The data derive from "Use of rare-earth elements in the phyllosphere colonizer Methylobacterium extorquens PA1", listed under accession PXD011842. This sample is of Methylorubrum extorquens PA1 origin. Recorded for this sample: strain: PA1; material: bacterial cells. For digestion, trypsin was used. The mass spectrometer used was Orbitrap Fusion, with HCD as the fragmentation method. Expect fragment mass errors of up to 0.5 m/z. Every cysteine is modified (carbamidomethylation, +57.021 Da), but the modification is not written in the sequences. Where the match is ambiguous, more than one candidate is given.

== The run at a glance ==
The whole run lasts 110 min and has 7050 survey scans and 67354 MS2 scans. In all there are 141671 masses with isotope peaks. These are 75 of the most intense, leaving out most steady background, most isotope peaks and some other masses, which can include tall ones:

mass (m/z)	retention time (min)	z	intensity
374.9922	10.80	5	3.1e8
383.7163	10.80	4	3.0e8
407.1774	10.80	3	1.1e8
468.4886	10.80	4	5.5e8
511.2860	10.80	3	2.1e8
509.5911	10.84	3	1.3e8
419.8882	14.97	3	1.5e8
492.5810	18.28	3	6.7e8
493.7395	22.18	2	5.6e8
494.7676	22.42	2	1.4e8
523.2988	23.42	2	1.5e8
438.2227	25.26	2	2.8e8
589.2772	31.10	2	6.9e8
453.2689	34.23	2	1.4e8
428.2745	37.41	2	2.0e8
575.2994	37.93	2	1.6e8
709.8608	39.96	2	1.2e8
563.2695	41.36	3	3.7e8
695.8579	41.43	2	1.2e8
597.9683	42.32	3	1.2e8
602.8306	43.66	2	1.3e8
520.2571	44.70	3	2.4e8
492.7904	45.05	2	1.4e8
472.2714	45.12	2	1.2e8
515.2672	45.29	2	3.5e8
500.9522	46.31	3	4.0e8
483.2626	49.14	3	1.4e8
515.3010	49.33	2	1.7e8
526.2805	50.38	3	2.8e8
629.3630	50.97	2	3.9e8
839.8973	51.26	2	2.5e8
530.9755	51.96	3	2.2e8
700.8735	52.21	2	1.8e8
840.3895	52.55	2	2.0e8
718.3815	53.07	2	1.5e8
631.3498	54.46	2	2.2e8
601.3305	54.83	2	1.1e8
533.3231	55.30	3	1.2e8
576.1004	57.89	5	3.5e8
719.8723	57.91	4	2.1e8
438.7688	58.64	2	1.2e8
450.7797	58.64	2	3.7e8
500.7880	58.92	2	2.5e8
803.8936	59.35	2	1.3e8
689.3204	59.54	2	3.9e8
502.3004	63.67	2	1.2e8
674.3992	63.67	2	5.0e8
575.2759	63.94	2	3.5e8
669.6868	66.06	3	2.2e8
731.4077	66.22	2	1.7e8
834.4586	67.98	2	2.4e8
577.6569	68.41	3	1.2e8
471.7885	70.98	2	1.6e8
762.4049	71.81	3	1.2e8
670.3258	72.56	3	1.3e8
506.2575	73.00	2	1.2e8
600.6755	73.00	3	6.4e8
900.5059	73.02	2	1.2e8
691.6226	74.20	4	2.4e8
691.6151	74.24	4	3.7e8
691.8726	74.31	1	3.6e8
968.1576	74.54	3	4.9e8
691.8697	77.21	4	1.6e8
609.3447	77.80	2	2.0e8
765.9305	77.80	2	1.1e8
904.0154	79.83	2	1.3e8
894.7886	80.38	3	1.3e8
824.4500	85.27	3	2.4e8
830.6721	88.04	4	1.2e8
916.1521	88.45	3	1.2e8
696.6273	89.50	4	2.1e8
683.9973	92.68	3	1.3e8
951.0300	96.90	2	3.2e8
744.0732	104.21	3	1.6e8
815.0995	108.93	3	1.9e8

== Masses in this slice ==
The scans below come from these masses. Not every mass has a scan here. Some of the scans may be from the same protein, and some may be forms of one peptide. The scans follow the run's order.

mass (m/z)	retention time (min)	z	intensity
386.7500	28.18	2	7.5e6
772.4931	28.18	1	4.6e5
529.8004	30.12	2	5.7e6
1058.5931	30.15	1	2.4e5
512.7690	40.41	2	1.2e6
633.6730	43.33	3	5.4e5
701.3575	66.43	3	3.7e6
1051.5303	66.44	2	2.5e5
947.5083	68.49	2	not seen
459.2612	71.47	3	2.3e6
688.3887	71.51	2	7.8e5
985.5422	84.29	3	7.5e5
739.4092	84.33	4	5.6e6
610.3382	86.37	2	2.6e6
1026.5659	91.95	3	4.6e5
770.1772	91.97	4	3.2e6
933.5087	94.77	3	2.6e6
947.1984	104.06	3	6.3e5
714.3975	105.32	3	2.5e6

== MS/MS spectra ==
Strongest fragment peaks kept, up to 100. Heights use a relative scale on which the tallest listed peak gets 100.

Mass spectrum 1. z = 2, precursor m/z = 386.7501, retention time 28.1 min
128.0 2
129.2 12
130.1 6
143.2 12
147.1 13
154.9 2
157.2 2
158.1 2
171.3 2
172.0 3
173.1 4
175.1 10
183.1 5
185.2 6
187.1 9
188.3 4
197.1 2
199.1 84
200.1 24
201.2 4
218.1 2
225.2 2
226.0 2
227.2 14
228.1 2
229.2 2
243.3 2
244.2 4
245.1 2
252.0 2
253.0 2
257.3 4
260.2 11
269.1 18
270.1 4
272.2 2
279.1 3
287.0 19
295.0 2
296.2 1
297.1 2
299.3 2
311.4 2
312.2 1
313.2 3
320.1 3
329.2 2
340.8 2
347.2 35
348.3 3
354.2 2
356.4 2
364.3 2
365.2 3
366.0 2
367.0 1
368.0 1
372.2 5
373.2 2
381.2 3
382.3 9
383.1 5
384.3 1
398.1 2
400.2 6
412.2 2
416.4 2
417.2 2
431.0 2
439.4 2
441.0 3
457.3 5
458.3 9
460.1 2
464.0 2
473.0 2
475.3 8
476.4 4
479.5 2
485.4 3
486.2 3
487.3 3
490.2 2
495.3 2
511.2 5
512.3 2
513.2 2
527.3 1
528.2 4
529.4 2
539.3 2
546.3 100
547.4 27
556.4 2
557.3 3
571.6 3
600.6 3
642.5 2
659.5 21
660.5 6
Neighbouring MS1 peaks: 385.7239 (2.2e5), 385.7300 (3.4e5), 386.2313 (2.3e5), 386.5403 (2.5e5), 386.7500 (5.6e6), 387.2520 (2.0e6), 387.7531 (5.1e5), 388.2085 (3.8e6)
Leading candidate: LLAQSLK, very strong
Source protein: Formylmethanofuran dehydrogenase subunit C (Mext_1824, A0ABF7PFK3, Methylorubrum extorquens)
Fragment matches:
| m/z | ion |
|---|---|
| 147.1 | y1 |
| 260.2 | y2 |
| 347.2 | y3 |
| 475.3 | y4 |
| 546.3 | y5 |
| 659.5 | y6 |
| 227.2 | b2 |
| 129.2 | y1-H2O |
| 329.2 | y3-H2O |
| 457.3 | y4-H2O |
| 458.3 | y4-NH3 |
| 199.1 | a2 |
| 547.4 | y5 isotope |
| 660.5 | y6 isotope |

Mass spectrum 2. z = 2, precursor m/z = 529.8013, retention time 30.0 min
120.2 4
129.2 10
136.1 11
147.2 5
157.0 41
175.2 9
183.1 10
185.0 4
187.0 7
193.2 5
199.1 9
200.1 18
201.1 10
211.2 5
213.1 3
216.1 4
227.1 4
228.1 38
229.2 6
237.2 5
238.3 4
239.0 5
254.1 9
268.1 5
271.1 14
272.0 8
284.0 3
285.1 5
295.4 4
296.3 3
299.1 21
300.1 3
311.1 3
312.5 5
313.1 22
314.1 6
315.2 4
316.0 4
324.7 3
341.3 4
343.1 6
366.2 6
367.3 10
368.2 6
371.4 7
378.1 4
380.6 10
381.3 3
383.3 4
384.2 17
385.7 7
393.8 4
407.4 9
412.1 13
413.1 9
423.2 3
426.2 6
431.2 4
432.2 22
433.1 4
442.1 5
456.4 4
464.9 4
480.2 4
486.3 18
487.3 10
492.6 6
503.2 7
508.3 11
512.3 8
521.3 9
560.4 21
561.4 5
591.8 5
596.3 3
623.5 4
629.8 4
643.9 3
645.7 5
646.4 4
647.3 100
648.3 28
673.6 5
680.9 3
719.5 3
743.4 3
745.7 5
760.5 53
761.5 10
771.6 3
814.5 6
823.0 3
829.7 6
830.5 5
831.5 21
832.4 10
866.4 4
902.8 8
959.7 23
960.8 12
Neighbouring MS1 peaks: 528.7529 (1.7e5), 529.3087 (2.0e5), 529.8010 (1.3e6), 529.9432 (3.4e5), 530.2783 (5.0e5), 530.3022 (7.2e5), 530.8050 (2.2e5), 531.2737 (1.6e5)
Leading candidate: VGAALSQGSIR, very strong
Source protein: Formylmethanofuran dehydrogenase subunit C (Mext_1824, A0ABF7PFK3, Methylorubrum extorquens)
Fragment matches:
| m/z | ion |
|---|---|
| 175.2 | y1 |
| 432.2 | y4 |
| 560.4 | y5 |
| 647.3 | y6 |
| 760.5 | y7 |
| 831.5 | y8 |
| 959.7 | y10 |
| 157.0 | b2 |
| 228.1 | b3 |
| 299.1 | b4 |
| 412.1 | b5 |
| 814.5 | y8-NH3 |
| 866.4 | b10-H2O |
| 129.2 | a2 |
| 200.1 | a3 |
| 271.1 | a4 or y2-NH3 |
| 433.1 | y4 isotope |
| 561.4 | y5 isotope |
| 648.3 | y6 isotope |
| 761.5 | y7 isotope |
| 832.4 | y8 isotope |
| 960.8 | y10 isotope |

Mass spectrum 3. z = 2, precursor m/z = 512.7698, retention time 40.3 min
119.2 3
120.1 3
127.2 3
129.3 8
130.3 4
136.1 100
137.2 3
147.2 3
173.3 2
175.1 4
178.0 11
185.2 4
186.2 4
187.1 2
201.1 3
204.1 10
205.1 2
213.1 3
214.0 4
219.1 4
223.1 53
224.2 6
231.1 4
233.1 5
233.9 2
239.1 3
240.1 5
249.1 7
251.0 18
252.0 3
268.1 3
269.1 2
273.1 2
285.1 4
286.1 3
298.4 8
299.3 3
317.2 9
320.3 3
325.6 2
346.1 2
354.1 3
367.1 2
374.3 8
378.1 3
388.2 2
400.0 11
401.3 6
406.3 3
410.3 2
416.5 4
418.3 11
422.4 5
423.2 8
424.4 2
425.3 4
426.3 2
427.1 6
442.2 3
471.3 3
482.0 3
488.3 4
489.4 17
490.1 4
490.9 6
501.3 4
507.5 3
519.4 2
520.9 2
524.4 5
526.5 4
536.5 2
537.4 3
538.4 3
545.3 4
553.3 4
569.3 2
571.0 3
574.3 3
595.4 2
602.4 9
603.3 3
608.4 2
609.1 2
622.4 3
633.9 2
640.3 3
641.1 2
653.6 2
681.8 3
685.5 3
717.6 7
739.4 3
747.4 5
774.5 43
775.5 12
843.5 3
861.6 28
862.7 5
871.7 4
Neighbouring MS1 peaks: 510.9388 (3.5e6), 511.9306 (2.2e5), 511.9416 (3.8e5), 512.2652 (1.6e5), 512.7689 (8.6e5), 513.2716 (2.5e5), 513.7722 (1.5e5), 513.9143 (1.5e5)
Leading candidate: YSGDLATLGK, very strong
Source protein: Formylmethanofuran dehydrogenase subunit C (Mext_1824, A0ABF7PFK3, Methylorubrum extorquens)
Fragment matches:
| m/z | ion |
|---|---|
| 147.2 | y1 |
| 204.1 | y2 |
| 317.2 | y3 |
| 418.3 | y4 |
| 489.4 | y5 |
| 602.4 | y6 |
| 774.5 | y8 |
| 861.6 | y9 |
| 251.0 | b2 |
| 423.2 | b4 |
| 471.3 | y5-H2O |
| 233.1 | b2-H2O |
| 223.1 | a2 |
| 603.3 | y6 isotope |
| 775.5 | y8 isotope |
| 862.7 | y9 isotope |

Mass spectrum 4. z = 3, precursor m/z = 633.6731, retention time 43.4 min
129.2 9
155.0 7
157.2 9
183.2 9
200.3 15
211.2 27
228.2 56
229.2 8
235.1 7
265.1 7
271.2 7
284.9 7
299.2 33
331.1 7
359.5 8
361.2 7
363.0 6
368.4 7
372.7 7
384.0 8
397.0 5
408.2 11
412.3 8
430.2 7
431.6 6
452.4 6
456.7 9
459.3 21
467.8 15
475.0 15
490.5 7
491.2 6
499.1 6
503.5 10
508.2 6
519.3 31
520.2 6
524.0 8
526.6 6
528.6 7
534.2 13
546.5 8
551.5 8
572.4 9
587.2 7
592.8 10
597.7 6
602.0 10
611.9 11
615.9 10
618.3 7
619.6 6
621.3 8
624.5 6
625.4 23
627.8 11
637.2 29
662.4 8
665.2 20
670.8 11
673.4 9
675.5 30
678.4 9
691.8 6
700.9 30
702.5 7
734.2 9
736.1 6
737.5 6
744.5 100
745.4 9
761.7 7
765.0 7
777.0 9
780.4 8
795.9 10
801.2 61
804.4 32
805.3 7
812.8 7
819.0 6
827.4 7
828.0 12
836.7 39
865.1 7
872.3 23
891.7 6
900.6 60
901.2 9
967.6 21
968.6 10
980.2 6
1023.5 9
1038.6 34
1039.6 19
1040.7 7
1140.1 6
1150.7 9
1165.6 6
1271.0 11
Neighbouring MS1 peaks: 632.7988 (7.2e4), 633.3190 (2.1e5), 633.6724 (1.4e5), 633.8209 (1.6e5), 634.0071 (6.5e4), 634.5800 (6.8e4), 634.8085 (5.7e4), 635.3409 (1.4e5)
Against scan 2, the neutral mass is about 840.41 Da heavier. Shared peaks include that scan's b2, b3, b4 and b5.
Leading candidate: VGAALSQGSIRVEGDVGQR, very strong
Source protein: Formylmethanofuran dehydrogenase subunit C (Mext_1824, A0ABF7PFK3, Methylorubrum extorquens)
Fragment matches:
| m/z | ion |
|---|---|
| 459.3 | y4 |
| 637.2 | y12++ |
| 700.9 | y13++ |
| 467.8 | y13+++ |
| 744.5 | y14++ |
| 801.2 | y15++ |
| 836.7 | y16++ |
| 872.3 | y17++ |
| 900.6 | y18++ |
| 157.2 | b2 |
| 228.2 | b3 |
| 299.2 | b4 |
| 412.3 | b5 |
| 129.2 | a2 |
| 200.3 | a3 |

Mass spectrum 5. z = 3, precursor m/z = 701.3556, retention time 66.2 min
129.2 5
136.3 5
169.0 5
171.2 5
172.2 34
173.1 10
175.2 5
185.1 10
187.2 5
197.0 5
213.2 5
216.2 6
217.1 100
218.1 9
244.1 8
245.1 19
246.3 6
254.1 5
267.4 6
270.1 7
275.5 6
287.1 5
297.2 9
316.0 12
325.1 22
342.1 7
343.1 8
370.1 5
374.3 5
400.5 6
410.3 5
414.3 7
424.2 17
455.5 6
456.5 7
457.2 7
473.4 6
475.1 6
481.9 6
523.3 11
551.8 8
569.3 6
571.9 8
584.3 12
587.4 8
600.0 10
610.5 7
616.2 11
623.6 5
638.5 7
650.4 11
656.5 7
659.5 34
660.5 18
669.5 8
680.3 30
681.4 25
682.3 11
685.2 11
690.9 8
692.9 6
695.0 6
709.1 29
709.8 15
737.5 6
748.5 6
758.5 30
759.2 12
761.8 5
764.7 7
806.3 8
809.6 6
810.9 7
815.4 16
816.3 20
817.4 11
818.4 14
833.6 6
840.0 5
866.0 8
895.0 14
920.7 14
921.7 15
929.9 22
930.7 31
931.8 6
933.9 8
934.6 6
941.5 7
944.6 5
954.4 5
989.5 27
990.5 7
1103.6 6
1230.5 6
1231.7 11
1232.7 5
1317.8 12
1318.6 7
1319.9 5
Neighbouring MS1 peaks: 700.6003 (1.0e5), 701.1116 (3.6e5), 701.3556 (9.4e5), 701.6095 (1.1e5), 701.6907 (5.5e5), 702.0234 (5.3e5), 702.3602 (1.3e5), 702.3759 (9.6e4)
Leading candidate: MIAGTIVVSGALGDHPGYGMR, very strong
Source protein: Formylmethanofuran dehydrogenase subunit C (Mext_1824, A0ABF7PFK3, Methylorubrum extorquens)
Fragment matches:
| m/z | ion |
|---|---|
| 175.2 | y1 |
| 680.3 | y6 |
| 989.5 | y9 |
| 551.8 | y10++ |
| 1230.5 | y12 |
| 616.2 | y12++ |
| 1317.8 | y13 |
| 659.5 | y13++ |
| 709.1 | y14++ |
| 758.5 | y15++ |
| 815.4 | y16++ |
| 929.9 | y19++ |
| 245.1 | b2 |
| 650.4 | y13-H2O++ |
| 920.7 | y19-H2O++ |
| 569.3 | b6-H2O |
| 217.1 | a2 |
| 136.3 | imm(Y) |
| 990.5 | y9 isotope |
| 1318.6 | y13 isotope |

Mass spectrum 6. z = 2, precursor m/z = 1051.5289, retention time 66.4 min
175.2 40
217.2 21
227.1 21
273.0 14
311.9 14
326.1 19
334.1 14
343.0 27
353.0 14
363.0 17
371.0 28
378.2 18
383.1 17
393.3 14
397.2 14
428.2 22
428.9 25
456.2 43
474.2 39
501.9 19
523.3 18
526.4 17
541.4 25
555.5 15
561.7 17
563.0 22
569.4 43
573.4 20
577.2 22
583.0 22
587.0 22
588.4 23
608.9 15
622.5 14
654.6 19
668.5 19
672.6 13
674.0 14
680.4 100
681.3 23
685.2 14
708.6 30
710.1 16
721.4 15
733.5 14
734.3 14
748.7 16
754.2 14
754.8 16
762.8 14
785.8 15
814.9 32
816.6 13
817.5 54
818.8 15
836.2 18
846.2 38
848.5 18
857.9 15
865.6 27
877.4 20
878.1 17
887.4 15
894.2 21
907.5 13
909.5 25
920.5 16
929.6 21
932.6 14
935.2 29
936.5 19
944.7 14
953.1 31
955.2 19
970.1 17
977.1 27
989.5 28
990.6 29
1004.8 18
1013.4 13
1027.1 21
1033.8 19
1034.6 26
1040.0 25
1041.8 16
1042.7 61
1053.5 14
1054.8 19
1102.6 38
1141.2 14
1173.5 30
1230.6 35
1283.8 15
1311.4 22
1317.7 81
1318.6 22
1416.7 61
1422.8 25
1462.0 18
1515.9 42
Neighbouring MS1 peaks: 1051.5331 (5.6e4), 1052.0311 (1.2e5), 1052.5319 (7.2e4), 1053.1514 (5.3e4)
The same neutral mass as scan 5, in a different charge state and at about the same time. Shared peaks include that scan's y1, y6, y9, y12, y13 and y16++.
Leading candidate: MIAGTIVVSGALGDHPGYGMR, very strong
Source protein: Formylmethanofuran dehydrogenase subunit C (Mext_1824, A0ABF7PFK3, Methylorubrum extorquens)
Fragment matches:
| m/z | ion |
|---|---|
| 175.2 | y1 |
| 526.4 | y4 |
| 680.4 | y6 |
| 817.5 | y7 |
| 932.6 | y8 |
| 989.5 | y9 |
| 1102.6 | y10 |
| 1173.5 | y11 |
| 1230.6 | y12 |
| 1317.7 | y13 |
| 1416.7 | y14 |
| 1515.9 | y15 |
| 814.9 | y16++ |
| 865.6 | y17++ |
| 894.2 | y18++ |
| 474.2 | b5 |
| 929.6 | b10 |
| 1422.8 | b15 |
| 456.2 | b5-H2O |
| 569.4 | b6-H2O |
| 668.5 | b7-H2O |
| 217.2 | a2 |
| 1042.7 | prec-H2O++ |
| 681.3 | y6 isotope |
| 1318.6 | y13 isotope |

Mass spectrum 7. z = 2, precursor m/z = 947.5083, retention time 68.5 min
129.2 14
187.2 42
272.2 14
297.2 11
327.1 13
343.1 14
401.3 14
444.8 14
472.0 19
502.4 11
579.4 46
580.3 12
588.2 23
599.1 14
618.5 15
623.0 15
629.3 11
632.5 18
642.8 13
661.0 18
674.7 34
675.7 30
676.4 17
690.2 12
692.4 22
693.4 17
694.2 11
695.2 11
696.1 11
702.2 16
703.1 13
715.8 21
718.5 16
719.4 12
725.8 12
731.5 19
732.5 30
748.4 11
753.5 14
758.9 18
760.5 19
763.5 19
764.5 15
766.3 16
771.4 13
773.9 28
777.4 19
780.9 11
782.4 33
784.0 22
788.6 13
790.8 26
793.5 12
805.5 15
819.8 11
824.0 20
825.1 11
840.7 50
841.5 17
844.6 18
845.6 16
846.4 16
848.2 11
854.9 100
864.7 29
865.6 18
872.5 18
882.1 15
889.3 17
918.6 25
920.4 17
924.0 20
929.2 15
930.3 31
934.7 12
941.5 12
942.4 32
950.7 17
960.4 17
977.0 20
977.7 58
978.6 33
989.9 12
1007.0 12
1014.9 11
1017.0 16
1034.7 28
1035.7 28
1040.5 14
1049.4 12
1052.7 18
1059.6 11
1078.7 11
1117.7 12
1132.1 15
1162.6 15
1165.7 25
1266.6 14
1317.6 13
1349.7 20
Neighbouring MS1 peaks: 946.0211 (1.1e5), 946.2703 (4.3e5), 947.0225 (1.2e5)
Leading candidate: RYSGDLATLGKGELFVPA, very strong
Source protein: Formylmethanofuran dehydrogenase subunit C (Mext_1824, A0ABF7PFK3, Methylorubrum extorquens)
Fragment matches:
| m/z | ion |
|---|---|
| 187.2 | y2 |
| 732.5 | y7 |
| 579.4 | b5 |
| 692.4 | b6 |
| 763.5 | b7 |
| 864.7 | b8 |
| 977.7 | b9 |
| 1034.7 | b10 |
| 1162.6 | b11 |
| 854.9 | b16++ |
| 129.2 | a1 |
| 580.3 | b5 isotope |
| 865.6 | b8 isotope |
| 978.6 | b9 isotope |

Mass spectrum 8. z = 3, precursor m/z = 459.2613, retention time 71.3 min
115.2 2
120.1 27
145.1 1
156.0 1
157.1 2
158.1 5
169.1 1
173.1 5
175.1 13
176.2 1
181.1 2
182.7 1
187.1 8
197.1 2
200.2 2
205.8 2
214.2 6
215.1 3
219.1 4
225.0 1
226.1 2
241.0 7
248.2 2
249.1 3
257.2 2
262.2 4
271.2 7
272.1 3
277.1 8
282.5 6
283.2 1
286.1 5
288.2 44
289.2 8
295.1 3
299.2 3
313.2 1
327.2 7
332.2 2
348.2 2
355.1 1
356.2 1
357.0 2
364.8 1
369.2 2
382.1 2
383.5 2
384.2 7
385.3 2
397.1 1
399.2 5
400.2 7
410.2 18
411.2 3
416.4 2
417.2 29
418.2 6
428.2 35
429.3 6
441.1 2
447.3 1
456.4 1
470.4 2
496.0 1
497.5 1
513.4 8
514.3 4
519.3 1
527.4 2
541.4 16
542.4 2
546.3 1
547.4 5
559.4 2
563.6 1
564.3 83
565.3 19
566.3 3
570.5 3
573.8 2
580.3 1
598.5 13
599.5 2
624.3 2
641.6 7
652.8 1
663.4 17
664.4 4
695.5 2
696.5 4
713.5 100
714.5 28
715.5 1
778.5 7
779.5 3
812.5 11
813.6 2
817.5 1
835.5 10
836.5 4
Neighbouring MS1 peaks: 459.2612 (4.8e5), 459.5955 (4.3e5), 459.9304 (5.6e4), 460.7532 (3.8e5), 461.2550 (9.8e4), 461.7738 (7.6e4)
Leading candidate: RGLTLGDVFEIR, very strong
Source protein: Formylmethanofuran dehydrogenase subunit C (Mext_1824, A0ABF7PFK3, Methylorubrum extorquens)
Fragment matches:
| m/z | ion |
|---|---|
| 175.1 | y1 |
| 288.2 | y2 |
| 417.2 | y3 |
| 564.3 | y4 |
| 663.4 | y5 |
| 778.5 | y6 |
| 835.5 | y7 |
| 214.2 | b2 |
| 327.2 | b3 |
| 428.2 | b4 |
| 541.4 | b5 |
| 598.5 | b6 |
| 713.5 | b7 |
| 812.5 | b8 |
| 157.1 | y1-H2O |
| 158.1 | y1-NH3 |
| 513.4 | a5 |
| 410.2 | b4-H2O or y7-NH3++ |
| 120.1 | imm(F) |
| 429.3 | b4 isotope |
| 542.4 | b5 isotope |
| 565.3 | y4 isotope |
| 599.5 | b6 isotope |
| 664.4 | y5 isotope |
| 714.5 | b7 isotope |
| 779.5 | y6 isotope |
| 813.6 | b8 isotope |
| 836.5 | y7 isotope |

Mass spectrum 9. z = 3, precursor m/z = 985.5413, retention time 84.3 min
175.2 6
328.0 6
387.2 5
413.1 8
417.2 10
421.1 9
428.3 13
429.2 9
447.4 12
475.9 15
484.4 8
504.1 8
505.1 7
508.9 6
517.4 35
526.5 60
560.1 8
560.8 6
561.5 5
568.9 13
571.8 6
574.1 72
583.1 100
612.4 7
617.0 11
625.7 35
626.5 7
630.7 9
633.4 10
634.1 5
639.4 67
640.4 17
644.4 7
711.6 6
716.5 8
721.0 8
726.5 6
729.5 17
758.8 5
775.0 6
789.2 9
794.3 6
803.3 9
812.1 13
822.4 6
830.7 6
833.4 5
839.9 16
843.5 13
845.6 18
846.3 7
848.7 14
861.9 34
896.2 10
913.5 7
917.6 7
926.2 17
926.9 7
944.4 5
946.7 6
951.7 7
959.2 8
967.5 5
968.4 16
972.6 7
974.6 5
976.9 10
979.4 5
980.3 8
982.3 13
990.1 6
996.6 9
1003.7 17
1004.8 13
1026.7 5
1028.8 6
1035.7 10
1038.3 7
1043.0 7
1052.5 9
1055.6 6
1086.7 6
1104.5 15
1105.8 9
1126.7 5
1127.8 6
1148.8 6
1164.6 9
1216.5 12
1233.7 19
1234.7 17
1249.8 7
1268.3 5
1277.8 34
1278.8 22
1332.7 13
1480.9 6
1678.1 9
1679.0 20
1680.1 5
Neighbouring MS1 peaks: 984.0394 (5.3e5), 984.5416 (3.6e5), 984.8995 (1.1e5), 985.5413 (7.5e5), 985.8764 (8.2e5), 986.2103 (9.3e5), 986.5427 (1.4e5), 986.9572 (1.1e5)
Leading candidate: RGTLIAGSHGTLLPTFVETGTPDLVFVR, very strong
Source protein: Formylmethanofuran dehydrogenase subunit C (Mext_1824, A0ABF7PFK3, Methylorubrum extorquens)
Fragment matches:
| m/z | ion |
|---|---|
| 175.2 | y1 |
| 421.1 | y3 |
| 633.4 | y5 |
| 845.6 | y7 |
| 946.7 | y8 |
| 1003.7 | y9 |
| 1233.7 | y11 |
| 1332.7 | y12 |
| 1678.1 | y15 |
| 896.2 | y16++ |
| 843.5 | y24+++ |
| 428.3 | b4 |
| 612.4 | b6 |
| 447.4 | b9++ |
| 475.9 | b10++ |
| 526.5 | b11++ |
| 1164.6 | b12 |
| 583.1 | b12++ |
| 1277.8 | b13 |
| 639.4 | b13++ |
| 812.1 | b16++ |
| 861.9 | b17++ |
| 926.2 | b18++ |
| 976.9 | b19++ |
| 1055.6 | b21++ |
| 1086.7 | y10-H2O |
| 729.5 | b15-H2O++ |
| 803.3 | b16-H2O++ |
| 1249.8 | a13 |
| 1104.5 | y10 or b22++ |
| 1004.8 | y9 isotope |
| 1234.7 | y11 isotope |
| 1278.8 | b13 isotope |

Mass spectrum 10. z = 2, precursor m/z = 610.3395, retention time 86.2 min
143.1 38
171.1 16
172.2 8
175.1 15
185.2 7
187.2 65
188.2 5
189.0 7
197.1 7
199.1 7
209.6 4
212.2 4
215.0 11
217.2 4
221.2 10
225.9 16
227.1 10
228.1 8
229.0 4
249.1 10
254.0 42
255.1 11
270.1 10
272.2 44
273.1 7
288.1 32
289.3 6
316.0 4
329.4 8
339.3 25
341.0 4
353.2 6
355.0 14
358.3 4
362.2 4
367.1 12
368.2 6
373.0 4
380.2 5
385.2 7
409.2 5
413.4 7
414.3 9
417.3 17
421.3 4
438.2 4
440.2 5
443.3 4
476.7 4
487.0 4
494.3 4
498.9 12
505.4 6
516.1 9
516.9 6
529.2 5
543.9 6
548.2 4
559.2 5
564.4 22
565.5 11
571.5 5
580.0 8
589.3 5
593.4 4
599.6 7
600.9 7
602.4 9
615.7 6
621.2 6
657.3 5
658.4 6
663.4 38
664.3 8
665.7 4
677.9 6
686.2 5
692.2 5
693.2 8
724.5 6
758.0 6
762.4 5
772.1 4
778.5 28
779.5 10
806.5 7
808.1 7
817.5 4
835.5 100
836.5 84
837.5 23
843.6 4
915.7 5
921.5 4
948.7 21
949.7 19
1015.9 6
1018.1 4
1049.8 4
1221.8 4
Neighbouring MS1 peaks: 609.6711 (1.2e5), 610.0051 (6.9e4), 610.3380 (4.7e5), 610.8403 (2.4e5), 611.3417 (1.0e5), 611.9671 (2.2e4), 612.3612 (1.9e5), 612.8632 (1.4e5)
Against scan 8, the neutral mass is about 156.10 Da lighter. Recurring here: that scan's y1, y2, y3, y4, y5, y6 and y7. Moved by the same mass: scan 8's b3 to 171.1 (b2 here), b4 to 272.2 (b3 here), b5 to 385.2 (b4 here).
Leading candidate: GLTLGDVFEIR, very strong
Source protein: Formylmethanofuran dehydrogenase subunit C (Mext_1824, A0ABF7PFK3, Methylorubrum extorquens)
Fragment matches:
| m/z | ion |
|---|---|
| 175.1 | y1 |
| 288.1 | y2 |
| 417.3 | y3 |
| 564.4 | y4 |
| 663.4 | y5 |
| 778.5 | y6 |
| 835.5 | y7 |
| 948.7 | y8 |
| 171.1 | b2 |
| 272.2 | b3 |
| 385.2 | b4 |
| 270.1 | y2-H2O |
| 817.5 | y7-H2O |
| 254.0 | b3-H2O |
| 367.1 | b4-H2O |
| 143.1 | a2 |
| 414.3 | a5 |
| 565.5 | y4 isotope |
| 664.3 | y5 isotope |
| 779.5 | y6 isotope |

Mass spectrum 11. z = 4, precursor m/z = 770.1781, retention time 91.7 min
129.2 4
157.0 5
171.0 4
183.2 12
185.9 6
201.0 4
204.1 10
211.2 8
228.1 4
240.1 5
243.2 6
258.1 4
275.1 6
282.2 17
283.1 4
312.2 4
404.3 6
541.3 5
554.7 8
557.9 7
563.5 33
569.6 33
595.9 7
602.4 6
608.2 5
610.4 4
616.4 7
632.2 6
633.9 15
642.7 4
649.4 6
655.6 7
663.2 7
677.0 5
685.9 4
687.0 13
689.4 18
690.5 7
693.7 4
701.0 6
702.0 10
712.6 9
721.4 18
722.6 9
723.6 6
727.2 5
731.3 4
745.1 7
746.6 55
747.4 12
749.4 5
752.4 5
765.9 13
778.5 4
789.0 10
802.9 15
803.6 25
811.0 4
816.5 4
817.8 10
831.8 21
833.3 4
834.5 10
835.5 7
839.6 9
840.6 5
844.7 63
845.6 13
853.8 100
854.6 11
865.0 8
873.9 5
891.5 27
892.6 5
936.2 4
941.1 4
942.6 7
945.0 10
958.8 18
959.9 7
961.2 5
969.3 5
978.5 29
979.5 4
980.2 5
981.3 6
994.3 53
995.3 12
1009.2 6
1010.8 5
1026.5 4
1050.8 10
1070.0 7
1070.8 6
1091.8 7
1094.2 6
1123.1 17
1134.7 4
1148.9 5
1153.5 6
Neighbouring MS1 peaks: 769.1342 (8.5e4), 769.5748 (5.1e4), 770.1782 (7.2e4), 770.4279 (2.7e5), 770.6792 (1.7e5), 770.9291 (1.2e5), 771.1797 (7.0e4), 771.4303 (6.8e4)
Leading candidate: LRGDLPERVDLLNITPLALSGLSETEAGK, very strong
Source protein: Formylmethanofuran dehydrogenase subunit C (Mext_1824, A0ABF7PFK3, Methylorubrum extorquens)
Fragment matches:
| m/z | ion |
|---|---|
| 204.1 | y2 |
| 275.1 | y3 |
| 404.3 | y4 |
| 721.4 | y7 |
| 834.5 | y8 |
| 891.5 | y9 |
| 978.5 | y10 |
| 687.0 | y14++ |
| 689.4 | b12++ |
| 746.6 | b13++ |
| 802.9 | b14++ |
| 853.8 | b15++ |
| 569.6 | b15+++ |
| 958.8 | b17++ |
| 994.3 | b18++ |
| 1050.8 | b19++ |
| 1094.2 | b20++ |
| 1123.1 | b21++ |
| 844.7 | b15-H2O++ |
| 765.9 | prec-H2O++++ |
| 722.6 | y7 isotope |
| 835.5 | y8 isotope |
| 892.6 | y9 isotope |
| 979.5 | y10 isotope |

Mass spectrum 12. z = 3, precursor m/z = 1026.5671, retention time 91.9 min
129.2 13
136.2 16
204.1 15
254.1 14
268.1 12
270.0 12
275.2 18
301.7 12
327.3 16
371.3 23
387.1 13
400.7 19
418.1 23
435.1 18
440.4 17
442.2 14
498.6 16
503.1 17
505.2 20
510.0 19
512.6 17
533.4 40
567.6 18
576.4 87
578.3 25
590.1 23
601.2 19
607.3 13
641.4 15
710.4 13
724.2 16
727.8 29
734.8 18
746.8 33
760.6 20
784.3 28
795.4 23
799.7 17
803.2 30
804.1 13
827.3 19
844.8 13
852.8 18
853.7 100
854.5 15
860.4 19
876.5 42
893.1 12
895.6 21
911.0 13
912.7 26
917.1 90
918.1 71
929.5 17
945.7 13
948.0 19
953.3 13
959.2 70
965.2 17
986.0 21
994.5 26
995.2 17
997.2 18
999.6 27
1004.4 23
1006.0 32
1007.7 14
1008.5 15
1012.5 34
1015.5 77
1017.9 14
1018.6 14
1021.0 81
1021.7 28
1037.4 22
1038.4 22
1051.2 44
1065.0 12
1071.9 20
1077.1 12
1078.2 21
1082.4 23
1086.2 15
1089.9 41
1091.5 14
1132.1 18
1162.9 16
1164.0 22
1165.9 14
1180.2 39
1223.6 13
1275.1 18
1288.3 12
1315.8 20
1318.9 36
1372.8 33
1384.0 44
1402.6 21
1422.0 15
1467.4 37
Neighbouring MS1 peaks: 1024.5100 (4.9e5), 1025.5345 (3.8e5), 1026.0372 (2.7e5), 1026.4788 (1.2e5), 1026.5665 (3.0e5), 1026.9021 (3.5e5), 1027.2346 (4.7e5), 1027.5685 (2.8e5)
The same neutral mass as scan 11, at another charge and at about the same time. The peaks in common include scan 11's b13++, b14++, b15++, b18++, y2 and y3.
Leading candidate: LRGDLPERVDLLNITPLALSGLSETEAGK, very strong
Source protein: Formylmethanofuran dehydrogenase subunit C (Mext_1824, A0ABF7PFK3, Methylorubrum extorquens)
Fragment matches:
| m/z | ion |
|---|---|
| 204.1 | y2 |
| 275.2 | y3 |
| 505.2 | y5 |
| 1091.5 | y11 |
| 1372.8 | y14 |
| 1021.7 | y20++ |
| 1318.9 | y25++ |
| 327.3 | b3 |
| 442.2 | b4 |
| 576.4 | b10++ |
| 746.8 | b13++ |
| 803.2 | b14++ |
| 853.7 | b15++ |
| 994.5 | b18++ |
| 1402.6 | b26++ |
| 1018.6 | b9-H2O |
| 893.1 | b16-H2O++ |

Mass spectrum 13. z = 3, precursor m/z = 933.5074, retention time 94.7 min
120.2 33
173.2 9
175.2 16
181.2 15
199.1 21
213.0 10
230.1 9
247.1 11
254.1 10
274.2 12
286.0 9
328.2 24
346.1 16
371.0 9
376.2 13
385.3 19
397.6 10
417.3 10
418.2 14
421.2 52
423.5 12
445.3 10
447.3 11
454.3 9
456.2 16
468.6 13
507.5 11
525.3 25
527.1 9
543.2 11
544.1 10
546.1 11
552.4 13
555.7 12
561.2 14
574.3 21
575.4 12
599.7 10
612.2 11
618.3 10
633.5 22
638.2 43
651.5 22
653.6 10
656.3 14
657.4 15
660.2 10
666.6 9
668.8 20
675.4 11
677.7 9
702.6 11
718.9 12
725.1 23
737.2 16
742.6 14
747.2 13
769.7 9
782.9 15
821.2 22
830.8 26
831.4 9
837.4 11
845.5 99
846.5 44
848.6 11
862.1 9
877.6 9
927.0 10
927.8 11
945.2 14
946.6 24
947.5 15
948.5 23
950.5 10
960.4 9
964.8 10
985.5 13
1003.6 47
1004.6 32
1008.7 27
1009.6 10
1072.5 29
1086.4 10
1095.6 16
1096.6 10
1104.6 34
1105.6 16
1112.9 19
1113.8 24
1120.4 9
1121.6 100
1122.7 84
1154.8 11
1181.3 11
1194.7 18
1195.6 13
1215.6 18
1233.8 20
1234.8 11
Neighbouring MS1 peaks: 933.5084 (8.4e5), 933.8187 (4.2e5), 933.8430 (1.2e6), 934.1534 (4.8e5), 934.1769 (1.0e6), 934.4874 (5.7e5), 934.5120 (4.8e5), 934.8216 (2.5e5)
Compared with scan 9, this peptide measures about 156.10 Da lighter. Shared peaks include that scan's y1, y3, y5, y7, y8, y9 and y11. Shifted by that mass: that scan's b6 to 456.2 (b5 here), b12 to 1008.7 (b11 here), b13 to 1121.6 (b12 here).
Leading candidate: GTLIAGSHGTLLPTFVETGTPDLVFVR, very strong
Source protein: Formylmethanofuran dehydrogenase subunit C (Mext_1824, A0ABF7PFK3, Methylorubrum extorquens)
Fragment matches:
| m/z | ion |
|---|---|
| 175.2 | y1 |
| 274.2 | y2 |
| 421.2 | y3 |
| 633.5 | y5 |
| 845.5 | y7 |
| 946.6 | y8 |
| 1003.6 | y9 |
| 1104.6 | y10 |
| 1233.8 | y11 |
| 385.3 | b4 |
| 456.2 | b5 |
| 1008.7 | b11 |
| 1121.6 | b12 |
| 927.0 | b19++ |
| 985.5 | y9-H2O |
| 1215.6 | y11-H2O |
| 120.2 | imm(F) |
| 846.5 | y7 isotope |
| 947.5 | y8 isotope |
| 1004.6 | y9 isotope |
| 1009.6 | b11 isotope |
| 1105.6 | y10 isotope |
| 1122.7 | b12 isotope |
| 1234.8 | y11 isotope |

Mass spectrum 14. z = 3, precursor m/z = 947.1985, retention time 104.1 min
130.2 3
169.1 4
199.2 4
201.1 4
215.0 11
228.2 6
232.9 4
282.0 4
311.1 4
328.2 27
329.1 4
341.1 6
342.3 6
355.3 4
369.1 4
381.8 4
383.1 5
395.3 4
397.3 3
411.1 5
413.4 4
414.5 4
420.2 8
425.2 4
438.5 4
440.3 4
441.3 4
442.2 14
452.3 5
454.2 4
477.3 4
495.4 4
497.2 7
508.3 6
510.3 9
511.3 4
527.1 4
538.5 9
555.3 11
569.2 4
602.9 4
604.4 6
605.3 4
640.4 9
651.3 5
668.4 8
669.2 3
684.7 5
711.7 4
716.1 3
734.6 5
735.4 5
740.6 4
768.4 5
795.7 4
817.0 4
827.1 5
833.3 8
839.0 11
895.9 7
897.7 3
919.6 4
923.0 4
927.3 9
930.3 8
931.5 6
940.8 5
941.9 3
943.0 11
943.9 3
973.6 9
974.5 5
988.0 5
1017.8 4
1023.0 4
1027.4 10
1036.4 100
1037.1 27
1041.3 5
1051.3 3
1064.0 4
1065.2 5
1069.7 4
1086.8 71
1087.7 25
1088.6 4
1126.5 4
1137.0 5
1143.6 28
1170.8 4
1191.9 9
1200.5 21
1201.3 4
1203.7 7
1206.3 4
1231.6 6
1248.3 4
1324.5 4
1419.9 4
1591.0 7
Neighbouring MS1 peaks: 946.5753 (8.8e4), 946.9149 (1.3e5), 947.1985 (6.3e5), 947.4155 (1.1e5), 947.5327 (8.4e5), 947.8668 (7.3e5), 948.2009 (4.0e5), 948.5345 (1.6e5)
Leading candidate: VDLLNITPLALSGLSETEAGKLAIGTSR, very strong
Source protein: Formylmethanofuran dehydrogenase subunit C (Mext_1824, A0ABF7PFK3, Methylorubrum extorquens)
Fragment matches:
| m/z | ion |
|---|---|
| 420.2 | y4 |
| 604.4 | y6 |
| 973.6 | y10 |
| 1203.7 | y12 |
| 1419.9 | y14 |
| 839.0 | y17++ |
| 1036.4 | y21++ |
| 1086.8 | y22++ |
| 1143.6 | y23++ |
| 1200.5 | y24++ |
| 215.0 | b2 |
| 328.2 | b3 |
| 555.3 | b5 |
| 668.4 | b6 |
| 538.5 | b5-NH3 |
| 640.4 | a6 |
| 1027.4 | y21-H2O++ or y21-NH3++ |
| 974.5 | y10 isotope |

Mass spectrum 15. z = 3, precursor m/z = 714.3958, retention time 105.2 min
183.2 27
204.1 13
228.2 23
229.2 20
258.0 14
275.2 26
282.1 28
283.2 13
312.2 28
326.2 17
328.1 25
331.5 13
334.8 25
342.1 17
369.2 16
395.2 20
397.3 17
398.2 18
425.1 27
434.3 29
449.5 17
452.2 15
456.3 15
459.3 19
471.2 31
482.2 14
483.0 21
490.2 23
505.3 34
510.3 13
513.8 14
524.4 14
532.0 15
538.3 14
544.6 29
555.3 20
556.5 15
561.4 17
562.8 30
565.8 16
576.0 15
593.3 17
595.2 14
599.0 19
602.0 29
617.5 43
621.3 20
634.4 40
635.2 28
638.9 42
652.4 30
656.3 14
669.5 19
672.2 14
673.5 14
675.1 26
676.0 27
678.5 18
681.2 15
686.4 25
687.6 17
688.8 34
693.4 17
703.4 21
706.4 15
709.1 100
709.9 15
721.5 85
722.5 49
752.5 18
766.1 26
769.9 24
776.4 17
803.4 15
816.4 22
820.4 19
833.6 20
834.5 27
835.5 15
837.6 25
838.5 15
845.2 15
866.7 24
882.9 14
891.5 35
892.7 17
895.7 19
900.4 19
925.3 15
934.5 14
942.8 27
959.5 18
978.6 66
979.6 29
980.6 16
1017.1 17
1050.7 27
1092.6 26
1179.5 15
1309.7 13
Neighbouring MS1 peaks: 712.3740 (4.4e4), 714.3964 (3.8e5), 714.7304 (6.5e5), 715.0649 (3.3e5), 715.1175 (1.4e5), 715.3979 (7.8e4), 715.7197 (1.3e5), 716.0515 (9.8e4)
Against scan 14, the neutral mass is about 698.41 Da lighter. Shared peaks include that scan's b5. Moved by the same mass: scan 14's y10 to 275.2 (y3 here), y12 to 505.3 (y5 here), y14 to 721.5 (y7 here).
Leading candidate: VDLLNITPLALSGLSETEAGK, very strong
Source protein: Formylmethanofuran dehydrogenase subunit C (Mext_1824, A0ABF7PFK3, Methylorubrum extorquens)
Fragment matches:
| m/z | ion |
|---|---|
| 204.1 | y2 |
| 275.2 | y3 |
| 505.3 | y5 |
| 634.4 | y6 |
| 721.5 | y7 |
| 834.5 | y8 |
| 891.5 | y9 |
| 978.6 | y10 |
| 555.3 | b5 |
| 1050.7 | b10 |
| 703.4 | y7-H2O |
| 752.5 | b7-NH3 |
| 722.5 | y7 isotope |
| 835.5 | y8 isotope |
| 892.7 | y9 isotope |

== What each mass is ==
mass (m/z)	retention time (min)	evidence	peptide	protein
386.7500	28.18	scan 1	LLAQSLK	Formylmethanofuran dehydrogenase subunit C (A0ABF7PFK3)
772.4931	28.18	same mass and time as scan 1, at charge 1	LLAQSLK	Formylmethanofuran dehydrogenase subunit C (A0ABF7PFK3)
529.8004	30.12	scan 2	VGAALSQGSIR	Formylmethanofuran dehydrogenase subunit C (A0ABF7PFK3)
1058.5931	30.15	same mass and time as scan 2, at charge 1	VGAALSQGSIR	Formylmethanofuran dehydrogenase subunit C (A0ABF7PFK3)
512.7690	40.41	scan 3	YSGDLATLGK	Formylmethanofuran dehydrogenase subunit C (A0ABF7PFK3)
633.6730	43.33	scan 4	VGAALSQGSIRVEGDVGQR	Formylmethanofuran dehydrogenase subunit C (A0ABF7PFK3)
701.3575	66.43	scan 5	MIAGTIVVSGALGDHPGYGMR	Formylmethanofuran dehydrogenase subunit C (A0ABF7PFK3)
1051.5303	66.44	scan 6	MIAGTIVVSGALGDHPGYGMR	Formylmethanofuran dehydrogenase subunit C (A0ABF7PFK3)
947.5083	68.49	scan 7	RYSGDLATLGKGELFVPA	Formylmethanofuran dehydrogenase subunit C (A0ABF7PFK3)
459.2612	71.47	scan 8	RGLTLGDVFEIR	Formylmethanofuran dehydrogenase subunit C (A0ABF7PFK3)
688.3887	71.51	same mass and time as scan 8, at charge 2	RGLTLGDVFEIR	Formylmethanofuran dehydrogenase subunit C (A0ABF7PFK3)
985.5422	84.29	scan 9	RGTLIAGSHGTLLPTFVETGTPDLVFVR	Formylmethanofuran dehydrogenase subunit C (A0ABF7PFK3)
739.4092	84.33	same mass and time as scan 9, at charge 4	RGTLIAGSHGTLLPTFVETGTPDLVFVR	Formylmethanofuran dehydrogenase subunit C (A0ABF7PFK3)
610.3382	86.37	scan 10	GLTLGDVFEIR	Formylmethanofuran dehydrogenase subunit C (A0ABF7PFK3)
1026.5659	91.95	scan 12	LRGDLPERVDLLNITPLALSGLSETEAGK	Formylmethanofuran dehydrogenase subunit C (A0ABF7PFK3)
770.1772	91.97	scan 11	LRGDLPERVDLLNITPLALSGLSETEAGK	Formylmethanofuran dehydrogenase subunit C (A0ABF7PFK3)
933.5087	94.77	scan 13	GTLIAGSHGTLLPTFVETGTPDLVFVR	Formylmethanofuran dehydrogenase subunit C (A0ABF7PFK3)
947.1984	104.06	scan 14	VDLLNITPLALSGLSETEAGKLAIGTSR	Formylmethanofuran dehydrogenase subunit C (A0ABF7PFK3)
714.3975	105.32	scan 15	VDLLNITPLALSGLSETEAGK	Formylmethanofuran dehydrogenase subunit C (A0ABF7PFK3)

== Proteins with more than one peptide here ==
- Scans 1, 2, 3, 4, 5, 6, 7, 8, 9, 10, 11, 12, 13, 14 and 15: 13 peptides of Formylmethanofuran dehydrogenase subunit C (Mext_1824, A0ABF7PFK3, Methylorubrum extorquens). These scans cover residues 6-53, 72-90, 177-232 and 248-265 of its 265 residues.